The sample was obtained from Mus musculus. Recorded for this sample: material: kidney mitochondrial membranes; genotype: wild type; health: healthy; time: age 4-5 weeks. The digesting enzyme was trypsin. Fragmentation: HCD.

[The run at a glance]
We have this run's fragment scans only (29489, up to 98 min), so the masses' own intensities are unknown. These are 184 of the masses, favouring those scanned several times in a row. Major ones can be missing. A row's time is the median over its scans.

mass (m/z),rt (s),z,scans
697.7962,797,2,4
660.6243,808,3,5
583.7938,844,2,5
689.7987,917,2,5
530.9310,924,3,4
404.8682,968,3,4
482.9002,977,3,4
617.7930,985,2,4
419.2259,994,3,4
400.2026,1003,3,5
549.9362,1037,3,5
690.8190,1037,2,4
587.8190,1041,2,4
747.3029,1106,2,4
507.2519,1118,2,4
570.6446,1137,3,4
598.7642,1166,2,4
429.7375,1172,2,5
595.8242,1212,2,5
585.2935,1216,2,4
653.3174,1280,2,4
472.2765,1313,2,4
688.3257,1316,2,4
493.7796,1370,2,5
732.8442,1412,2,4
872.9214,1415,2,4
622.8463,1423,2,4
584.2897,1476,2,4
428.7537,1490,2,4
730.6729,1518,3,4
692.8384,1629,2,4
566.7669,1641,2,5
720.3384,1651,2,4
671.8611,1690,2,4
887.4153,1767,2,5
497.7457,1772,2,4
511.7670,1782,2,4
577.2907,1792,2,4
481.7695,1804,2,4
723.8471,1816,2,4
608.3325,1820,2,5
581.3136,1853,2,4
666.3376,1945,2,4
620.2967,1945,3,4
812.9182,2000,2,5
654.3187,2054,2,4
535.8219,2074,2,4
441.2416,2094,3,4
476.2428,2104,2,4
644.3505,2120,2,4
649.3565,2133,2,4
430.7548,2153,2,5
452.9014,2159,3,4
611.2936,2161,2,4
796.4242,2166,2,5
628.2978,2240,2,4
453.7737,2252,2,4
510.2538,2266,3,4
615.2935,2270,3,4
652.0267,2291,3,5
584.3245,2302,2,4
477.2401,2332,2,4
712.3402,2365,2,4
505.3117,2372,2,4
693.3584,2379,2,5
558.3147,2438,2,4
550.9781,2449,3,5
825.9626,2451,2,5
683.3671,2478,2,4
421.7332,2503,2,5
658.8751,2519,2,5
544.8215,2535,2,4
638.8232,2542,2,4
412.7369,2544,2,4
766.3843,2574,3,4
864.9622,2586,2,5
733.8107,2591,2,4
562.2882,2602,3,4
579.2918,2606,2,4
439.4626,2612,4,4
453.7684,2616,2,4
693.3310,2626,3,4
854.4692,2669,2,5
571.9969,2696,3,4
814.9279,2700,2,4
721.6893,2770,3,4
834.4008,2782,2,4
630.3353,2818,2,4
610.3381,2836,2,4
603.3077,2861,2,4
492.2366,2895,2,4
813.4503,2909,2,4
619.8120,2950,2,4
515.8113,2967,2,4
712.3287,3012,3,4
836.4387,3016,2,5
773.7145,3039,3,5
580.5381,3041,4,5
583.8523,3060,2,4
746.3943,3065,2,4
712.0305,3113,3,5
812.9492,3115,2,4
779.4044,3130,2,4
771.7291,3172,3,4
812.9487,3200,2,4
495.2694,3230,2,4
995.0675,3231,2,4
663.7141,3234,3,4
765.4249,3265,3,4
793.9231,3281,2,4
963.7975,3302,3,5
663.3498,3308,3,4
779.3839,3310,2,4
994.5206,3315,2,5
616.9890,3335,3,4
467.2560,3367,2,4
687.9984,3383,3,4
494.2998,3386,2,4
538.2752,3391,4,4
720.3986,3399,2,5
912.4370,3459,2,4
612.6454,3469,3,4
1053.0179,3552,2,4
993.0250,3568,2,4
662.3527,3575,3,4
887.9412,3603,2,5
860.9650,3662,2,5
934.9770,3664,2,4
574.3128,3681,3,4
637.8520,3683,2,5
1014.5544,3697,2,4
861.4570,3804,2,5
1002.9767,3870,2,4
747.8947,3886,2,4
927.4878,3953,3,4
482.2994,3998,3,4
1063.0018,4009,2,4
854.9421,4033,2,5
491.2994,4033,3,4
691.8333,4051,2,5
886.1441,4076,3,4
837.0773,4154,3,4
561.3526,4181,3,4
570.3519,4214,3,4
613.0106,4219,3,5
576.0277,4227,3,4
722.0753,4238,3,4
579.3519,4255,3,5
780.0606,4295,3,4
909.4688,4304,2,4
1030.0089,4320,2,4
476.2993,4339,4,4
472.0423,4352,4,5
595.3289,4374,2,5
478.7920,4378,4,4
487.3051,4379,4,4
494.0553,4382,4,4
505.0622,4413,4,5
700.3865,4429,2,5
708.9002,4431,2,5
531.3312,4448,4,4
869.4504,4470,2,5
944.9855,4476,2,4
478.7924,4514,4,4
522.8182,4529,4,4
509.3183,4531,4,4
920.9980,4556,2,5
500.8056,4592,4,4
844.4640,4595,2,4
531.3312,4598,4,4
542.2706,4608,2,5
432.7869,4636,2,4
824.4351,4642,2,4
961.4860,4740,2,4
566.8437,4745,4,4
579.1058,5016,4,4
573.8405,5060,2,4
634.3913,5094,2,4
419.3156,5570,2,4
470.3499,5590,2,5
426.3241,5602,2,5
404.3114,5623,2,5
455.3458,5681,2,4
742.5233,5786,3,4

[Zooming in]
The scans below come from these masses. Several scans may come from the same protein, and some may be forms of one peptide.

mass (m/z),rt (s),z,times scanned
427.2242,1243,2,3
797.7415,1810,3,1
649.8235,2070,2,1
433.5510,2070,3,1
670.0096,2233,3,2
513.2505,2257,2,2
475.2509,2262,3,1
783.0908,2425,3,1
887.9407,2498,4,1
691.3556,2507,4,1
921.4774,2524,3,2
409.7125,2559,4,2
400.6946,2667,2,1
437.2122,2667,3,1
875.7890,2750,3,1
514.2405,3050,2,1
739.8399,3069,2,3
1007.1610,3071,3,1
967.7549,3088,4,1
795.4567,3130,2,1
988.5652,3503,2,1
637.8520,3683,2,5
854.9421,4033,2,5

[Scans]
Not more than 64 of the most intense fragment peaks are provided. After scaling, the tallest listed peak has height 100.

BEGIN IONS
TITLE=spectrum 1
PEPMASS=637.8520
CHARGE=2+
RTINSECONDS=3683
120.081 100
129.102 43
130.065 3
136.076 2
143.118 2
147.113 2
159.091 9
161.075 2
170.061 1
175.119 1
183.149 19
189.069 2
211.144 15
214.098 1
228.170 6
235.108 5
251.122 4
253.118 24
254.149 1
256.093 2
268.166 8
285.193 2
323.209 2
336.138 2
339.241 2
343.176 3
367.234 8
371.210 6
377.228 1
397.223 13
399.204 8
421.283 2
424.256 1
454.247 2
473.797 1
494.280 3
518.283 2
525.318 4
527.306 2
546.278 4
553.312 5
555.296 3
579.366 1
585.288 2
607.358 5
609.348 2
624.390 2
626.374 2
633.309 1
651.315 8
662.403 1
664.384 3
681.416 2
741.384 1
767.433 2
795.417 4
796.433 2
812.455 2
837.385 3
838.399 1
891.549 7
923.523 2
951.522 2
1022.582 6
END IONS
Proposed peptides: {"VKPIWPIGMFS": "very high"}
Source protein: Acyl-coenzyme A synthetase ACSM2, mitochondrial (Acsm2, Q8K0L3)
Peaks accounted for:
y2 253.118
y6 651.315
b2 228.170
b5 624.390
b8 891.549
b9 1022.582
y2-H2O 235.108
y6-H2O 633.309
b2-NH3 211.144
b4-NH3 421.283
b5-NH3 607.358
int. GM-CO 161.075
int. GM 189.069
int. PIG 268.166
int. GMF 336.138
int. KPI 339.241
int. PIW 397.223
int. PIGM 399.204
int. WPIG 454.247
int. KPIW 525.318
int. PIWPIG 664.384
immonium F 120.081
immonium W 159.091

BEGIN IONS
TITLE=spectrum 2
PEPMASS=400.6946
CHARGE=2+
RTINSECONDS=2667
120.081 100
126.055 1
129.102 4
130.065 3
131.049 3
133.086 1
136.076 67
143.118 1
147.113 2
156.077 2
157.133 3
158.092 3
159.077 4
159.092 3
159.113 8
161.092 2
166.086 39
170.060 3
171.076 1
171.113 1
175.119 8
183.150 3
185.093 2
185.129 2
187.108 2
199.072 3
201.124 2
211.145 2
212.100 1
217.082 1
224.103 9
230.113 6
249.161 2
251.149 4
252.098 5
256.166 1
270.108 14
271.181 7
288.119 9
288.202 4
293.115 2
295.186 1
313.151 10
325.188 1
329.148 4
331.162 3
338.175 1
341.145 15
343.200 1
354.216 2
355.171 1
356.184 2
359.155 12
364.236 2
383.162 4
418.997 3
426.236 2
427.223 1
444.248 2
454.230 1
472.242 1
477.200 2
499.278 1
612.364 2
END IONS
Proposed peptides: {"ESAAIYF": "high"}
Source protein: Acyl-coenzyme A synthetase ACSM2, mitochondrial (Acsm2, Q8K0L3)
Peaks accounted for:
y1 166.086
y2 329.148
b2 217.082
b3 288.119
b4 359.155
b5 472.242
b2-H2O 199.072
b3-H2O 270.108
b4-H2O 341.145
b5-H2O 454.230
a4 331.162
a5 444.248
int. AI-CO 157.133
int. SA 159.077
int. AI 185.129
int. SAA 230.113
int. AAI 256.166
int. SAAI 343.200
immonium F 120.081
immonium Y 136.076

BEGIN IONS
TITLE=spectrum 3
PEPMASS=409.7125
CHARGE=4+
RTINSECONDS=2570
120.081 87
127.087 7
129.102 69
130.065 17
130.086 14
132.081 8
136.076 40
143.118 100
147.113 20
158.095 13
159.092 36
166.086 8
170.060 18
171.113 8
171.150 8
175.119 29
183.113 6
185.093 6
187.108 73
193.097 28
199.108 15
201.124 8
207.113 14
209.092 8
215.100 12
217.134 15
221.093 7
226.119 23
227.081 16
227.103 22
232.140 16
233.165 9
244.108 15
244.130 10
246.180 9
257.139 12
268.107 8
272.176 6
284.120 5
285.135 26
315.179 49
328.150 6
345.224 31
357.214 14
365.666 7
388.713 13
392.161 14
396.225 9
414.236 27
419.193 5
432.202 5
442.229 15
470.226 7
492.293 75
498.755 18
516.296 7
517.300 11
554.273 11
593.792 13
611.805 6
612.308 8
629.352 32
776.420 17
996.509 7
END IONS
Proposed peptides: {"GIKDPEGYFHFIGR": "very high"}
Source protein: Acyl-coenzyme A synthetase ACSM2, mitochondrial (Acsm2, Q8K0L3)
Peaks accounted for:
y1 175.119
y2 232.140
y3 345.224
y4 492.293
y5 629.352
y5++ 315.179
y6 776.420
y6++ 388.713
y8 996.509
y8++ 498.755
y10++ 611.805
b2 171.113
b4 414.236
y9-H2O++ 554.273
b4-H2O 396.225
b4-NH3++ 199.108
a2 143.118
int. GY-CO 193.097
int. PE-H2O 209.092
int. GY 221.093
int. PE 227.103
int. KD 244.130
int. FH-CO 257.139
int. FH 285.135
int. IKD 357.214
int. FHF 432.202
int. KDPE 470.226
immonium F 120.081
immonium Y 136.076
y10++ isotope 612.308

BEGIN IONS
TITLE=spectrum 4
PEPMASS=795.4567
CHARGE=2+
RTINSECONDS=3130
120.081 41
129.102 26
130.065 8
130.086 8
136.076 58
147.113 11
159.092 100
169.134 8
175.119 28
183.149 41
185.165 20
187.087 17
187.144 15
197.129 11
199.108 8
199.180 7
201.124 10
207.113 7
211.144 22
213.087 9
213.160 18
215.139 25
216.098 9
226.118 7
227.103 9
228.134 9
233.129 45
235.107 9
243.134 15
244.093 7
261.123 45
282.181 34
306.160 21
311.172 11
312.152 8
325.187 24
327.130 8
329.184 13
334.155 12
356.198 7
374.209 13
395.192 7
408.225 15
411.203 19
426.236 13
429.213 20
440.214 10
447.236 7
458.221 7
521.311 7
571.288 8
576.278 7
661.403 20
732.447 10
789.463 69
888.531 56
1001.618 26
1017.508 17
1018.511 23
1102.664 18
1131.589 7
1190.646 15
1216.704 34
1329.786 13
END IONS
Proposed peptides: {"YPINTLVGAPIIYR": "very high"}
Source protein: Acyl-coenzyme A synthetase ACSM2, mitochondrial (Acsm2, Q8K0L3)
Peaks accounted for:
y1 175.119
y5 661.403
y6 732.447
y7 789.463
y8 888.531
y9 1001.618
y10 1102.664
y11 1216.704
y12 1329.786
b2 261.123
b3 374.209
b3-H2O 356.198
b5-H2O 571.288
a2 233.129
int. GAP 226.118
int. VGA 228.134
int. API 282.181
int. INT-H2O 311.172
int. PIN 325.187
int. INT 329.184
int. PINT 426.236
immonium Y 136.076

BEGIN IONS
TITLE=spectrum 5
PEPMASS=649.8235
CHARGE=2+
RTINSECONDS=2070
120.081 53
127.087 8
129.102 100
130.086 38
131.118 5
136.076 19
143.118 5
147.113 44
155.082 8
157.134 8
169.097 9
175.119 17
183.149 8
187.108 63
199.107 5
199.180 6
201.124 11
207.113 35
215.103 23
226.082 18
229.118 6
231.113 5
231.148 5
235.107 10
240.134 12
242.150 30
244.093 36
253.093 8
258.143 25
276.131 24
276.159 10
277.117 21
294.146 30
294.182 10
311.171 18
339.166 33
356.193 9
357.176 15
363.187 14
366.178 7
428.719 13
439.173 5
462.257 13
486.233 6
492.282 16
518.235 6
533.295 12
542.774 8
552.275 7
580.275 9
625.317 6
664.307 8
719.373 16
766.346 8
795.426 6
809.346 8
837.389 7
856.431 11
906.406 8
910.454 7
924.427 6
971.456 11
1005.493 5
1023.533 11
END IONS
Proposed peptides: {"DVIDHWASVEK": "very high"}
Source protein: Acyl-coenzyme A synthetase ACSM2, mitochondrial (Acsm2, Q8K0L3)
Peaks accounted for:
y1 147.113
y2 276.159
y4 462.257
y5 533.295
y6 719.373
y7 856.431
y7++ 428.719
y8 971.456
y8++ 486.233
y9++ 542.774
b2 215.103
b5 580.275
b6 766.346
b7 837.389
b8 924.427
y1-H2O 129.102
y1-NH3 130.086
y2-H2O 258.143
b8-H2O 906.406
a2 187.108
a5 552.275
int. IDH 366.178
int. DHW 439.173

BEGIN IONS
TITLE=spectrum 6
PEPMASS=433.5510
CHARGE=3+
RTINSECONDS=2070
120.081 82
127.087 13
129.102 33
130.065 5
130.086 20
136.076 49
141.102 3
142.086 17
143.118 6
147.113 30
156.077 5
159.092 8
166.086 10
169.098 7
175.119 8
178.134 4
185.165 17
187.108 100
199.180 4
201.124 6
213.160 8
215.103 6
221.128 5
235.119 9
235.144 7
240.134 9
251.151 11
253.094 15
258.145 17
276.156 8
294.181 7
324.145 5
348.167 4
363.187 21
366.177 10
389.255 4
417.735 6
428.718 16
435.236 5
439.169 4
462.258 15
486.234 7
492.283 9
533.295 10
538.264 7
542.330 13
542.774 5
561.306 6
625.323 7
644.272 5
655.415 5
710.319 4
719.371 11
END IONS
Same neutral mass as scan 5, at another charge and at about the same time. The peaks in common include that scan's y1, y2, y4, y5, y6, y7++, y8++ and y9++.
Proposed peptides: {"DVIDHWASVEK": "very high"}
Source protein: Acyl-coenzyme A synthetase ACSM2, mitochondrial (Acsm2, Q8K0L3)
Peaks accounted for:
y1 147.113
y2 276.156
y4 462.258
y5 533.295
y6 719.371
y7++ 428.718
y8++ 486.234
y9++ 542.774
b2 215.103
y1-H2O 129.102
y1-NH3 130.086
y2-H2O 258.145
a2 187.108
int. IDH 366.177
immonium W 159.092

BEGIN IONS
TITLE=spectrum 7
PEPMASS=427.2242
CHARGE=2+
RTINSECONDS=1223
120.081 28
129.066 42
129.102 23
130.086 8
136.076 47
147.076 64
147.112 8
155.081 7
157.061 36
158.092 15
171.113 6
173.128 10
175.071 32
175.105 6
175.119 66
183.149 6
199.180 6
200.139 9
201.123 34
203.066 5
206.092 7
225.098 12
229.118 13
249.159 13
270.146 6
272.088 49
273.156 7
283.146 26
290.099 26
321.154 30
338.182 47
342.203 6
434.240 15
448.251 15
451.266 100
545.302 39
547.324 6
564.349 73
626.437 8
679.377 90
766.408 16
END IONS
Proposed peptides: {"SSDILYR": "very high"}
Source protein: Acyl-coenzyme A synthetase ACSM2, mitochondrial (Acsm2, Q8K0L3)
Peaks accounted for:
y1 175.119
y2 338.182
y3 451.266
y4 564.349
y5 679.377
y6 766.408
b2 175.071
b3 290.099
y1-NH3 158.092
y2-NH3 321.154
y3-NH3 434.240
y4-NH3 547.324
b2-H2O 157.061
b3-H2O 272.088
a2 147.076
int. DI-CO 201.123
int. SD 203.066
int. DI 229.118
int. DIL 342.203
immonium Y 136.076

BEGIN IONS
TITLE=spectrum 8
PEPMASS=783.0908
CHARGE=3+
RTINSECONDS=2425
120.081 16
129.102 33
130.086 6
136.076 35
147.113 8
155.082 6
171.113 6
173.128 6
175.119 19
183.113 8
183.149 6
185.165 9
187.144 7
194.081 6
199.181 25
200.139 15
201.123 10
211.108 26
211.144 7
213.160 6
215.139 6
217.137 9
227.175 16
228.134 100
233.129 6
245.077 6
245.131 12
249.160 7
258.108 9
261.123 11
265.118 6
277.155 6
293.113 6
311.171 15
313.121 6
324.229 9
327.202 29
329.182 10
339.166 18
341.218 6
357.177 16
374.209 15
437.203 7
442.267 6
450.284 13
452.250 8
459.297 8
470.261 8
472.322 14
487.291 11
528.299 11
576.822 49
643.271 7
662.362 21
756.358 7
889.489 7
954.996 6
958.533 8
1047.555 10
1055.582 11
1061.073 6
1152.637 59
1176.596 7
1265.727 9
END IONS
Proposed peptides: {"VQVIDEQGNVLPPGKEGDIAIR": "high"}
Source protein: Acyl-coenzyme A synthetase ACSM2, mitochondrial (Acsm2, Q8K0L3)
Peaks accounted for:
y1 175.119
y4 472.322
y9 958.533
y10 1055.582
y10++ 528.299
y11 1152.637
y11++ 576.822
y12 1265.727
b2 228.134
b3 327.202
b2-NH3 211.108
a2 200.139
int. QVI 341.218
int. GDIA 357.177

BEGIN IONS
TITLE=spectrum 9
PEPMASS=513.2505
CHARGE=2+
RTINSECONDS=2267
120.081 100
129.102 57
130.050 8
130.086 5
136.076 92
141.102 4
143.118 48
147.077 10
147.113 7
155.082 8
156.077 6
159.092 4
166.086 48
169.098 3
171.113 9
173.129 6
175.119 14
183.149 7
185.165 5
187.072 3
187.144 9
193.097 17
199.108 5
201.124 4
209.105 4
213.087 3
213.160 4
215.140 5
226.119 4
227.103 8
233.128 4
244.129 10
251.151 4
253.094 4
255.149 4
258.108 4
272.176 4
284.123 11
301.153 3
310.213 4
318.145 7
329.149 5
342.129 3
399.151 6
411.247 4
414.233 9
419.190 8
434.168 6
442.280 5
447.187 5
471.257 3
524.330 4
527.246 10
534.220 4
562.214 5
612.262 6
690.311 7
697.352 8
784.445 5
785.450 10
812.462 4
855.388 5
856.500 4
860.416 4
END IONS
Against scan 3, this peptide measures about 610.33 Da lighter. Recurring here: scan 3's b2 and b4. Moved by the same mass: that scan's y6 to 166.086 (y1 here).
Proposed peptides: {"GIKDPEGYF": "high"}
Source protein: Acyl-coenzyme A synthetase ACSM2, mitochondrial (Acsm2, Q8K0L3)
Peaks accounted for:
y1 166.086
y2 329.149
y5 612.262
y7 855.388
b2 171.113
b4 414.233
b7 697.352
b8 860.416
y7-H2O++ 419.190
b4-NH3++ 199.108
a2 143.118
int. EG 187.072
int. DP 213.087
int. PE 227.103
int. KD 244.129
int. PEG 284.123
int. DPE 342.129
int. DPEG 399.151
int. PEGY 447.187
immonium F 120.081
immonium Y 136.076

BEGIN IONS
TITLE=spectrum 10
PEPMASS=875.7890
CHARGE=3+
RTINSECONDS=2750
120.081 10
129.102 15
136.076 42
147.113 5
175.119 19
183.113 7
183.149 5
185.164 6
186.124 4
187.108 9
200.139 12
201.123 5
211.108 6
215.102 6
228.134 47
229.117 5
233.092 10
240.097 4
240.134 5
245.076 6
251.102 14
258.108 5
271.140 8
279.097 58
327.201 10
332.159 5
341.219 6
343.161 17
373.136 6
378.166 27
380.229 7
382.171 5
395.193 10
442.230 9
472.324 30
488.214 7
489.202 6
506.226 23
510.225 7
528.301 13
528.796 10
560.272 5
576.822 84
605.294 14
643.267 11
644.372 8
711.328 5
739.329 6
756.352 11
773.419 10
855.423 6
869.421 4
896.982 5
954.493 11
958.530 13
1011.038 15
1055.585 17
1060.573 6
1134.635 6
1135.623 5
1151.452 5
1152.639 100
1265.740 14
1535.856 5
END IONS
Relative to scan 8, the neutral mass is about 278.09 Da heavier. Recurring here: scan 8's y1, y4, y9, y10, y10++, y11 and y11++. Moved by the same mass: scan 8's b2 to 506.226 (b4 here), b3 to 605.294 (b5 here).
Proposed peptides: {"YDVQVIDEQGNVLPPGKEGDIAIR": "very high"}
Source protein: Acyl-coenzyme A synthetase ACSM2, mitochondrial (Acsm2, Q8K0L3)
Peaks accounted for:
y1 175.119
y4 472.324
y6 644.372
y7 773.419
y9 958.530
y10 1055.585
y10++ 528.301
y11 1152.639
y11++ 576.822
y15 1535.856
y17++ 896.982
y18++ 954.493
y19++ 1011.038
y20++ 1060.573
b2 279.097
b3 378.166
b4 506.226
b5 605.294
y11-H2O 1134.635
b4-H2O 488.214
b4-NH3 489.202
a2 251.102
int. GK 186.124
int. DV-CO 187.108
int. VQ-CO 200.139
int. ID-CO 201.123
int. DV 215.102
int. VQ 228.134
int. ID 229.117
int. EQ-H2O 240.097
int. DE 245.076
int. EQ 258.108
int. GNV 271.140
int. VQV 327.201
int. QVI 341.219
int. DVQ 343.161
int. DEQ 373.136
int. PPGK 380.229
int. DVQV 442.230
immonium Y 136.076

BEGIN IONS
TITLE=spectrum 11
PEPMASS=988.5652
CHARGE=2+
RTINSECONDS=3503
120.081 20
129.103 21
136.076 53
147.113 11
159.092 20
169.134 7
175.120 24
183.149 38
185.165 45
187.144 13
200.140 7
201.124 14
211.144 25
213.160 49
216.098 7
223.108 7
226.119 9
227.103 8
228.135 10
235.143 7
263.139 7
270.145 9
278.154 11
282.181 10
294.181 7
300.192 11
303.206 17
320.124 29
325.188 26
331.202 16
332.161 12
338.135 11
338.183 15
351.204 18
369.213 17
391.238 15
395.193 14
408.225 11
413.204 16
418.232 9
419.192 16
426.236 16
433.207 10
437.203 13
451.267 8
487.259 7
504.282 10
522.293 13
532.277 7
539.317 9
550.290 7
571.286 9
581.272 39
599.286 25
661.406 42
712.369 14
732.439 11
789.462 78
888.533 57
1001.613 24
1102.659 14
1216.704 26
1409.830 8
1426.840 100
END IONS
Against scan 4, the neutral mass is about 386.22 Da heavier. The peaks in common include scan 4's y1, y5, y6, y7, y8, y9, y10 and y11.
Proposed peptides: {"VLSSYPINTLVGAPIIYR": "very high"}
Source protein: Acyl-coenzyme A synthetase ACSM2, mitochondrial (Acsm2, Q8K0L3)
Peaks accounted for:
y1 175.120
y2 338.183
y3 451.267
y5 661.406
y6 732.439
y7 789.462
y8 888.533
y9 1001.613
y10 1102.659
y11 1216.704
y13 1426.840
b2 213.160
b3 300.192
b5 550.290
b3-H2O 282.181
b4-H2O 369.213
b5-H2O 532.277
a2 185.165
a5 522.293
int. PI-CO 183.149
int. IN-CO 200.140
int. LS 201.124
int. PI 211.144
int. NT 216.098
int. GAP 226.119
int. IN 228.135
int. SSY-H2O 320.124
int. PIN 325.188
int. SSY 338.135
int. PINT 426.236
int. PINTL 539.317
immonium Y 136.076

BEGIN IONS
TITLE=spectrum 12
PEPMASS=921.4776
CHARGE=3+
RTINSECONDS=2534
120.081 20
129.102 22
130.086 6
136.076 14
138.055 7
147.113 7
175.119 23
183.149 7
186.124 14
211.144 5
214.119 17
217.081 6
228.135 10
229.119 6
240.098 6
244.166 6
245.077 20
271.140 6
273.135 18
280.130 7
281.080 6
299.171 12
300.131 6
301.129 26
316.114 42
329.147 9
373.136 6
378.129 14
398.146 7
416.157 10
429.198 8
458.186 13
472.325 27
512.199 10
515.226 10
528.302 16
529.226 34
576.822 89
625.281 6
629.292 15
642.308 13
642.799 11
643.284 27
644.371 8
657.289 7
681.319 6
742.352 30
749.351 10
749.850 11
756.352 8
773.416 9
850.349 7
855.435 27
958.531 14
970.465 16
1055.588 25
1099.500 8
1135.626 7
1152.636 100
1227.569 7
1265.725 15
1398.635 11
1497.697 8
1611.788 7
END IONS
Relative to scan 10, this peptide measures about 137.07 Da heavier. Shared peaks include that scan's y4, y6, y7, y9, y10, y10++, y11 and y11++. Moved by the same mass: scan 10's b2 to 416.157 (b3 here), b3 to 515.226 (b4 here), b4 to 643.284 (b5 here), b5 to 742.352 (b6 here).
Proposed peptides: {"HYDVQVIDEQGNVLPPGKEGDIAIR": "very high"}
Source protein: Acyl-coenzyme A synthetase ACSM2, mitochondrial (Acsm2, Q8K0L3)
Peaks accounted for:
y1 175.119
y4 472.325
y6 644.371
y7 773.416
y9 958.531
y10 1055.588
y10++ 528.302
y11 1152.636
y11++ 576.822
y12 1265.725
b2 301.129
b3 416.157
b4 515.226
b5 643.284
b6 742.352
b7 855.435
b8 970.465
b9 1099.500
b10 1227.569
b11++ 642.799
b12 1398.635
b13 1497.697
b13++ 749.351
b3-H2O 398.146
b5-H2O 625.281
a2 273.135
int. LP-CO 183.149
int. GK 186.124
int. LP 211.144
int. NV 214.119
int. DE-CO 217.081
int. VQ 228.135
int. ID 229.119
int. DE 245.077
int. GNV 271.140
int. QGN 300.131
int. DEQ 373.136
immonium Y 136.076
b13++ isotope 749.850

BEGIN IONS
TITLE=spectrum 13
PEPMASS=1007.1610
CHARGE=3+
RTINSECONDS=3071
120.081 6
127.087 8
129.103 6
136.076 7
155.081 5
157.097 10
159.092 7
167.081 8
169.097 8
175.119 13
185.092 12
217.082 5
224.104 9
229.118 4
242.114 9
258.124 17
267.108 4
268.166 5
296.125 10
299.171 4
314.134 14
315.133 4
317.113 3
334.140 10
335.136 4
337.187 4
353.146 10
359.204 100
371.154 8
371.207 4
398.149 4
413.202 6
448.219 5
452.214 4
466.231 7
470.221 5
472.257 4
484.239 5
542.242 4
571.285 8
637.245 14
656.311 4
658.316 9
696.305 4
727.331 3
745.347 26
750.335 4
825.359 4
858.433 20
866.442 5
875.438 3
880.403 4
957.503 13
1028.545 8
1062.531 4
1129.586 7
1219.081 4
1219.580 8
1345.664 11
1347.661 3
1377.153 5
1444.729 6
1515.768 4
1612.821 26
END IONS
Proposed peptides: {"IGPSEVENALMEHPAVSETAVISSPDPSR": "very high"}
Source protein: Acyl-coenzyme A synthetase ACSM2, mitochondrial (Acsm2, Q8K0L3)
Peaks accounted for:
y1 175.119
y3 359.204
y5 571.285
y6 658.316
y7 745.347
y8 858.433
y9 957.503
y10 1028.545
y11 1129.586
y13 1345.664
y14 1444.729
y15 1515.768
y16 1612.821
y17++ 875.438
y23++ 1219.081
b3 268.166
b5 484.239
y7-H2O 727.331
y17-H2O++ 866.442
b4-H2O 337.187
b5-H2O 466.231
b9-NH3 880.403
int. GP-CO 127.087
int. GP 155.081
int. PS-CO 157.097
int. PS-H2O 167.081
int. PA 169.097
int. PS 185.092
int. SE 217.082
int. GPS-H2O 224.104
int. EV 229.118
int. GPS 242.114
int. EH 267.108
int. PSE-H2O 296.125
int. NAL 299.171
int. PSE 314.134
int. GPSE 371.154
int. MEH 398.149
int. PSEV 413.202
int. PSEVE 542.242
y23++ isotope 1219.580

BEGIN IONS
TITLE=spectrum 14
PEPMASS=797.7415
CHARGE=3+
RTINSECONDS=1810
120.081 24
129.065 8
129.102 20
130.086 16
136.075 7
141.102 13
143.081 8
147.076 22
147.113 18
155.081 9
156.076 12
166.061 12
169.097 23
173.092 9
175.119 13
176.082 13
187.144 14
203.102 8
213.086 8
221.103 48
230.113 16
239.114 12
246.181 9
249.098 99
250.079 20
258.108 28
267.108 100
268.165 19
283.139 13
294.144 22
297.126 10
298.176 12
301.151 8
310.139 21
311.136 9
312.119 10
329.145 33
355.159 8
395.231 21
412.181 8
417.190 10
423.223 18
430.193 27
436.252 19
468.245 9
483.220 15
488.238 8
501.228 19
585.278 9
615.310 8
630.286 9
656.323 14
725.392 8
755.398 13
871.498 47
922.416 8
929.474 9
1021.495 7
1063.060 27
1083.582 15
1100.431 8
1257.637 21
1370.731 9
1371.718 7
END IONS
Proposed peptides: {"EHPAVSETAVISSPDPSRGEVVK": "high"}
Source protein: Acyl-coenzyme A synthetase ACSM2, mitochondrial (Acsm2, Q8K0L3)
Peaks accounted for:
y1 147.113
y2 246.181
y8 871.498
y8++ 436.252
y10 1083.582
y12 1257.637
y13 1370.731
y18++ 929.474
y21++ 1063.060
b2 267.108
b9 922.416
b10 1021.495
y1-H2O 129.102
y1-NH3 130.086
b2-H2O 249.098
b4-H2O 417.190
a2 239.114
int. PAV 268.165
int. PDP 310.139

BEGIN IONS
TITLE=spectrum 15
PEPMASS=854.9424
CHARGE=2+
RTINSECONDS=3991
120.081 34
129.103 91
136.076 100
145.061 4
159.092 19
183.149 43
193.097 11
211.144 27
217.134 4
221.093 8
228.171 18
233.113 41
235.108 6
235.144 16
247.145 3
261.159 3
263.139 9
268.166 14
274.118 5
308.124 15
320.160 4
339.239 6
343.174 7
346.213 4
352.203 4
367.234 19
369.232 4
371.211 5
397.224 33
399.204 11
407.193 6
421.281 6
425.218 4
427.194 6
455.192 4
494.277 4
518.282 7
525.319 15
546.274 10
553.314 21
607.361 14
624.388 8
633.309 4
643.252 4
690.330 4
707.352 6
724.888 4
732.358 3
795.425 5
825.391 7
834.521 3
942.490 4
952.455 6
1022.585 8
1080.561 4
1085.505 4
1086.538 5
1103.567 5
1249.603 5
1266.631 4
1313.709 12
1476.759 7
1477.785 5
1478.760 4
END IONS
Compared with scan 1, this peptide measures about 434.18 Da heavier. Recurring here: scan 1's b2, b5 and b9. Shifted by that mass: that scan's y6 to 1085.505 (y10 here).
Proposed peptides: {"VKPIWPIGMFSGYVD": "moderate"}
Source protein: Acyl-coenzyme A synthetase ACSM2, mitochondrial (Acsm2, Q8K0L3), if the peptide is right
Peaks accounted for:
y2 233.113
y10 1085.505
b2 228.171
b5 624.388
b7 834.521
b9 1022.585
b12 1313.709
b13 1476.759
b2-NH3 211.144
b4-NH3 421.281
b5-NH3 607.361
int. PIG 268.166
int. SGY 308.124
int. GYV 320.160
int. KPI 339.239
int. PIW 397.224
int. PIGM 399.204
int. SGYV 407.193
int. FSGY 455.192
int. PIWP 494.277
int. KPIW 525.319
int. PIGMF 546.274
int. PIGMFS 633.309
immonium F 120.081
immonium Y 136.076
immonium W 159.092

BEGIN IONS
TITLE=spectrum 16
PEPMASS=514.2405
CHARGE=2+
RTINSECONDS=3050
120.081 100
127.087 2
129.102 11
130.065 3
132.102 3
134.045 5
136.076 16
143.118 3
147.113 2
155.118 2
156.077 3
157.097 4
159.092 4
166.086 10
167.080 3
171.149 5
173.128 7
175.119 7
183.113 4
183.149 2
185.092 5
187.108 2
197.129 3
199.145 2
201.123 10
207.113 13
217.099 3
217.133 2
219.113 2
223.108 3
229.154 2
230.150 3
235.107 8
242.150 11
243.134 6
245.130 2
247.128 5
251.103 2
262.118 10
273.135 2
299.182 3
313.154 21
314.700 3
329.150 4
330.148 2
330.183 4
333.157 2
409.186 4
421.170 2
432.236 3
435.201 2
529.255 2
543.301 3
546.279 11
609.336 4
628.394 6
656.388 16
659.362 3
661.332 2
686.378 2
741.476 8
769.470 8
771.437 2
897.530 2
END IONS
Proposed peptides: not identified

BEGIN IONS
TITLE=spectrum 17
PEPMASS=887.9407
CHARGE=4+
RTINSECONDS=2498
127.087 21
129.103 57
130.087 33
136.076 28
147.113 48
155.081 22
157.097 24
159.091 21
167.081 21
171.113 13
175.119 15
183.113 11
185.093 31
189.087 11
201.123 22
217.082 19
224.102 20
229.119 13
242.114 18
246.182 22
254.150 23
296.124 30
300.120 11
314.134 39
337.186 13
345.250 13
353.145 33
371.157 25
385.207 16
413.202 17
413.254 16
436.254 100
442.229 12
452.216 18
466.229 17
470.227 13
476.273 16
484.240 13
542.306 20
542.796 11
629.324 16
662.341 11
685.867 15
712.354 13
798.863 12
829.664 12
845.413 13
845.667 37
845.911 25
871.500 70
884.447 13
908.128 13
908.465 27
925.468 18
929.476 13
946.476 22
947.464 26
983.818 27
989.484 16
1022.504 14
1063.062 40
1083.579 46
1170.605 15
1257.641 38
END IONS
Relative to scan 14, this peptide measures about 1157.53 Da heavier. Recurring here: scan 14's y1, y2, y8, y8++, y10, y12, y18++ and y21++.
Proposed peptides: {"IGPSEVEN(deam)ALM(ox)EHPAVSETAVISSPDPSRGEVVK": "moderate", "IGPSEVENALM(ox)EHPAVSETAVISSPDPSRGEVVK via the M+1 peak": "very low"}
Source protein: Acyl-coenzyme A synthetase ACSM2, mitochondrial (Acsm2, Q8K0L3), if the peptide is right
Peaks accounted for, taking the likeliest candidate:
y1 147.113
y2 246.182
y3 345.250
y8 871.500
y8++ 436.254
y10 1083.579
y11 1170.605
y12 1257.641
y12++ 629.324
y13++ 685.867
y18++ 929.476
y21++ 1063.062
y25+++ 884.447
y26+++ 908.128
y27+++ 946.476
y28+++ 989.484
y29+++ 1022.504
y32++++ 845.413
b2 171.113
b5 484.240
b7 712.354
y1-H2O 129.103
y1-NH3 130.087
b4-H2O 337.186
b5-H2O 466.229
int. GP-CO 127.087
int. GP 155.081
int. PS-CO 157.097
int. PS-H2O 167.081
int. IS-H2O 183.113
int. PS 185.093
int. SE-CO 189.087
int. IS 201.123
int. SE 217.082
int. GPS-H2O 224.102
int. EV 229.119
int. GPS 242.114
int. PSE-H2O 296.124
int. SPD 300.120
int. PSE 314.134
int. GPSE 371.157
int. ISSP 385.207
int. PSEV 413.202
y32++++ isotope 845.667
y32++++ 2nd isotope 845.911
y26+++ isotope 908.465

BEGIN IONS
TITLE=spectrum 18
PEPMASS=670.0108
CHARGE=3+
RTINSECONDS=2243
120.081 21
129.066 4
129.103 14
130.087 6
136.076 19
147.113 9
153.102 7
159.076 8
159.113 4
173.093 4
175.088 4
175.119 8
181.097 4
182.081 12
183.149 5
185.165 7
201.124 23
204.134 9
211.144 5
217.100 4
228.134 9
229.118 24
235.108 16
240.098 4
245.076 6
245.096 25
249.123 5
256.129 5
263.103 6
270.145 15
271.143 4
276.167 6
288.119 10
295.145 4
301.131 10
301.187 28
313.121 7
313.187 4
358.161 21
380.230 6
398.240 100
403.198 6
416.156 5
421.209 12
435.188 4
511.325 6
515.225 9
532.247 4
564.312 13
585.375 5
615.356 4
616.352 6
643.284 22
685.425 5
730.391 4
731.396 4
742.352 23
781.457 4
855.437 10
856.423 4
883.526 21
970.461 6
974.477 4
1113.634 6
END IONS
Compared with scan 12, this peptide measures about 754.40 Da lighter. Recurring here: scan 12's b2, b3, b4, b5, b6, b7 and b8. Moved by the same mass: that scan's y9 to 204.134 (y2 here), y10 to 301.187 (y3 here), y11 to 398.240 (y4 here), y12 to 511.325 (y5 here).
Proposed peptides: {"HYDVQVIDEQGNVLPPGK": "very high"}
Source protein: Acyl-coenzyme A synthetase ACSM2, mitochondrial (Acsm2, Q8K0L3)
Peaks accounted for:
y1 147.113
y2 204.134
y3 301.187
y4 398.240
y5 511.325
y8 781.457
b2 301.131
b3 416.156
b4 515.225
b5 643.284
b6 742.352
b7 855.437
b8 970.461
y1-H2O 129.103
y1-NH3 130.087
y4-H2O 380.230
int. IDE 358.161
immonium Y 136.076

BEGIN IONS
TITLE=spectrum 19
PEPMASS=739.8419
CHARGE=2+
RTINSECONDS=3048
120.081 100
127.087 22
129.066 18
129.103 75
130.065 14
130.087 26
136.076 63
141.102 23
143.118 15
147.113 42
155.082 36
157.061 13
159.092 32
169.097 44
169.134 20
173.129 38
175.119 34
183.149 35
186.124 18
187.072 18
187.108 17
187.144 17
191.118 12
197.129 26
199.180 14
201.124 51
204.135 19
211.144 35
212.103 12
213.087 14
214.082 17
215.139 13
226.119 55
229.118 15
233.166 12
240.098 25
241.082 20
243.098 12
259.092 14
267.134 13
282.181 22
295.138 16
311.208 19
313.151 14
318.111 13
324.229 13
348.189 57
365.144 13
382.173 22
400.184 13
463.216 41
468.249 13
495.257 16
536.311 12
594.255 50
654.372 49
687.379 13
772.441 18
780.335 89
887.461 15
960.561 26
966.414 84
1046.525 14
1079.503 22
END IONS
Proposed peptides: {"SSGPALWWMN(deam)GSGK": "very high"}
Source protein: Acyl-coenzyme A synthetase ACSM2, mitochondrial (Acsm2, Q8K0L3)
Peaks accounted for:
y1 147.113
y2 204.135
y4 348.189
y5 463.216
y6 594.255
y7 780.335
y8 966.414
y9 1079.503
b5 400.184
y1-H2O 129.103
y1-NH3 130.087
y2-H2O 186.124
y2-NH3 187.108
b2-H2O 157.061
b3-H2O 214.082
b5-H2O 382.173
b6-H2O 495.257
int. GPA 226.119
int. PAL 282.181
int. SGPA 313.151
immonium W 159.092

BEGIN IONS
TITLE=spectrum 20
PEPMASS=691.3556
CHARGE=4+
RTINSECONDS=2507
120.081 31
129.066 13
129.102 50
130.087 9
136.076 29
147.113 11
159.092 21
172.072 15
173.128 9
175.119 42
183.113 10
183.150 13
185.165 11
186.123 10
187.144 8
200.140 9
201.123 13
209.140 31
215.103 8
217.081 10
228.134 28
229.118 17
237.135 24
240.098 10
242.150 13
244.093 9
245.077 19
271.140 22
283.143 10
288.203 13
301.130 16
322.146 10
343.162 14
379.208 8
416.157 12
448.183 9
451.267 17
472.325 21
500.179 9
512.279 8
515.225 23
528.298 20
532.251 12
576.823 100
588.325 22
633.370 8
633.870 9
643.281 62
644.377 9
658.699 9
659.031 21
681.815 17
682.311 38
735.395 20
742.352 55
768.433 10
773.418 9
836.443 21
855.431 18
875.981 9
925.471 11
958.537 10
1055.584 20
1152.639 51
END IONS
Same neutral mass as scan 12, in a different charge state and at about the same time. Recurring here: scan 12's y4, y6, y7, y9, y10, y10++, y11 and y11++.
Proposed peptides: {"HYDVQVIDEQGNVLPPGKEGDIAIR": "very high"}
Source protein: Acyl-coenzyme A synthetase ACSM2, mitochondrial (Acsm2, Q8K0L3)
Peaks accounted for:
y1 175.119
y2 288.203
y4 472.325
y6 644.377
y7 773.418
y9 958.537
y10 1055.584
y10++ 528.298
y11 1152.639
y11++ 576.823
y12++ 633.370
y15++ 768.433
b2 301.130
b3 416.157
b4 515.225
b5 643.281
b5++ 322.146
b6 742.352
b7 855.431
int. GN 172.072
int. GK 186.123
int. VQ-CO 200.140
int. ID-CO 201.123
int. DV 215.103
int. DE-CO 217.081
int. VQ 228.134
int. ID 229.118
int. DE 245.077
int. GNV 271.140
int. DVQ 343.162
immonium Y 136.076
y12++ isotope 633.870

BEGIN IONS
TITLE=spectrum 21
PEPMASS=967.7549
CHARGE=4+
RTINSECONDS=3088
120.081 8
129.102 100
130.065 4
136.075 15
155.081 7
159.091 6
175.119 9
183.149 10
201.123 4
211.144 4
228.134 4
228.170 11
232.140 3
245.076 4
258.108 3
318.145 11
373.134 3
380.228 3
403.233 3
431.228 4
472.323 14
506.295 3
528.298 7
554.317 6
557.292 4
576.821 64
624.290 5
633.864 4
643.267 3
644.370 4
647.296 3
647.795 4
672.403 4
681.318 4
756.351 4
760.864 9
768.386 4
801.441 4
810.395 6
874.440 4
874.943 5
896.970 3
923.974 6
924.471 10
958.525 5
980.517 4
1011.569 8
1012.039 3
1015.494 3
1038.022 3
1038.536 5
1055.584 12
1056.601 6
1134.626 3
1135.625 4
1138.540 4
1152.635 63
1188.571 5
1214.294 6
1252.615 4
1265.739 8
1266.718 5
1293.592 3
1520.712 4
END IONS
Compared with scan 12, the neutral mass is about 1105.58 Da heavier. Shared peaks include scan 12's y1, y4, y6, y9, y10, y10++, y11 and y11++.
Proposed peptides: {"VKPGYLGTAFAHYDVQVIDEQGN(deam)VLPPGKEGDIAIR": "moderate", "VKPGYLGTAFAHYDVQVIDEQGNVLPPGKEGDIAIR via the M+1 peak": "very low"}
Source protein: Acyl-coenzyme A synthetase ACSM2, mitochondrial (Acsm2, Q8K0L3), if the peptide is right
Peaks accounted for, taking the likeliest candidate:
y1 175.119
y4 472.323
y6 644.370
y9 958.525
y10 1055.584
y10++ 528.298
y11 1152.635
y11++ 576.821
y34+++ 1214.294
b2 228.170
b16++ 874.440
b17++ 923.974
b18++ 980.517
b19++ 1038.022
b23++ 1252.615
y11-H2O 1134.626
y11-NH3 1135.625
b2-NH3 211.144
int. PG 155.081
int. VQ 228.134
int. DE 245.076
int. EQ 258.108
int. PGY 318.145
int. DEQ 373.134
int. PPGK 380.228
int. PGYL 431.228
immonium F 120.081
immonium Y 136.075
b16++ isotope 874.943
b17++ isotope 924.471

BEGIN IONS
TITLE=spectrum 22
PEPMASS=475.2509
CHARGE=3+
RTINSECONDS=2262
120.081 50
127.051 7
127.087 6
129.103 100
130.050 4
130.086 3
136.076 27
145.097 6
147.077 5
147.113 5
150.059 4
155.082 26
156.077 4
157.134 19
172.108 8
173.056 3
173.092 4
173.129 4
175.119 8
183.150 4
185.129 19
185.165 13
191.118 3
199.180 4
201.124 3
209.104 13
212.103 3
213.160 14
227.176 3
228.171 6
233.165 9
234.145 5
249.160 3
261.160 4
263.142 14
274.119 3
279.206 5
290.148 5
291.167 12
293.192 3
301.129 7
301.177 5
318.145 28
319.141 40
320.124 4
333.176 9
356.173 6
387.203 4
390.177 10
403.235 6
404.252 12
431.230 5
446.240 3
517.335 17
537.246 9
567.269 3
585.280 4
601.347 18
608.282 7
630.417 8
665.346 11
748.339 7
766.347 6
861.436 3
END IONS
Proposed peptides: {"VKPGYLGTAFAHY": "very high"}
Source protein: Acyl-coenzyme A synthetase ACSM2, mitochondrial (Acsm2, Q8K0L3)
Peaks accounted for:
y2 319.141
y3 390.177
y4 537.246
y5 608.282
y7 766.347
b2 228.171
y2-H2O 301.129
y7-H2O 748.339
int. AFA 290.148
int. PGY 318.145
int. FAH 356.173
int. PGYL 431.230
int. KPGY 446.240
immonium F 120.081
immonium Y 136.076

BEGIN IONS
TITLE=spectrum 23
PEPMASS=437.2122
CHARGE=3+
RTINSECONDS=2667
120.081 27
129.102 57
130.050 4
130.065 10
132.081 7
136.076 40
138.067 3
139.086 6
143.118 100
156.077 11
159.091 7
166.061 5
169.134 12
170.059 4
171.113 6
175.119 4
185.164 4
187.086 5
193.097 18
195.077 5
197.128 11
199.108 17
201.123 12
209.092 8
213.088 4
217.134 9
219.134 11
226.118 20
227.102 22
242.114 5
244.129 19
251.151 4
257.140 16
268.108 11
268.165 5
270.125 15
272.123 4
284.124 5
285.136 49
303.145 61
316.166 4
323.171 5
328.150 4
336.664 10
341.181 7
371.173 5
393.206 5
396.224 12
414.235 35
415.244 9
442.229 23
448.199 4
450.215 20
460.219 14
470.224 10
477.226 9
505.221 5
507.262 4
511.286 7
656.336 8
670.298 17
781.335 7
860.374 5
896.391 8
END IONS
Compared with scan 9, the neutral mass is about 284.13 Da heavier. The peaks in common include scan 9's b2 and b4. Moved by the same mass: scan 9's y1 to 450.215 (y3 here), y5 to 896.391 (y7 here).
Proposed peptides: {"GIKDPEGYFHF": "very high"}
Source protein: Acyl-coenzyme A synthetase ACSM2, mitochondrial (Acsm2, Q8K0L3)
Peaks accounted for:
y2 303.145
y3 450.215
y5 670.298
y7 896.391
b2 171.113
b4 414.235
b5 511.286
y2-H2O 285.136
y6-H2O 781.335
b4-H2O 396.224
b4-NH3++ 199.108
a2 143.118
int. PE-H2O 209.092
int. DP 213.088
int. PE 227.102
int. KD 244.129
int. PEG 284.124
int. KDP 341.181
int. YFH 448.199
int. KDPE 470.224
int. GYFH 505.221
immonium F 120.081
immonium Y 136.076

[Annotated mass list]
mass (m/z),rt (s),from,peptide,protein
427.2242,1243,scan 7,SSDILYR,Acsm2
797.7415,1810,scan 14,EHPAVSETAVISSPDPSRGEVVK,Acsm2
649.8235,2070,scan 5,DVIDHWASVEK,Acsm2
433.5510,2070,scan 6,DVIDHWASVEK,Acsm2
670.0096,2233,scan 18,HYDVQVIDEQGNVLPPGK,Acsm2
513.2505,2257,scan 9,GIKDPEGYF,Acsm2
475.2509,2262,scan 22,VKPGYLGTAFAHY,Acsm2
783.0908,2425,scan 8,VQVIDEQGNVLPPGKEGDIAIR,Acsm2
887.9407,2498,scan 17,IGPSEVEN(deam)ALM(ox)EHPAVSETAVISSPDPSRGEVVK (uncertain),"Acsm2, if the peptide is right"
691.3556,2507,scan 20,HYDVQVIDEQGNVLPPGKEGDIAIR,Acsm2
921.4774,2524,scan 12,HYDVQVIDEQGNVLPPGKEGDIAIR,Acsm2
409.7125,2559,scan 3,GIKDPEGYFHFIGR,Acsm2
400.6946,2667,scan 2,ESAAIYF,Acsm2
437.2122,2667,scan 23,GIKDPEGYFHF,Acsm2
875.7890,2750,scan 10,YDVQVIDEQGNVLPPGKEGDIAIR,Acsm2
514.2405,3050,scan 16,unlabelled,-
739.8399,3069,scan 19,SSGPALWWMN(deam)GSGK,Acsm2
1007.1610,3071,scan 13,IGPSEVENALMEHPAVSETAVISSPDPSR,Acsm2
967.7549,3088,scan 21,VKPGYLGTAFAHYDVQVIDEQGN(deam)VLPPGKEGDIAIR (uncertain),"Acsm2, if the peptide is right"
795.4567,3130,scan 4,YPINTLVGAPIIYR,Acsm2
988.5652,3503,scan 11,VLSSYPINTLVGAPIIYR,Acsm2
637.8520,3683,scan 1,VKPIWPIGMFS,Acsm2
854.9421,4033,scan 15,VKPIWPIGMFSGYVD (uncertain),"Acsm2, if the peptide is right"

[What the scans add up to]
- Scans 1, 2, 3, 4, 5, 6, 7, 8, 9, 10, 11, 12, 13, 14, 18, 19, 20, 22 and 23: 17 peptides of Acyl-coenzyme A synthetase ACSM2, mitochondrial (Acsm2, Q8K0L3). These scans cover residues 49-59, 64-77, 142-148, 214-220, 300-317, 379-425, 449-462 and 474-507 of its 575 residues. Scans 15, 17 and 21 may belong here too.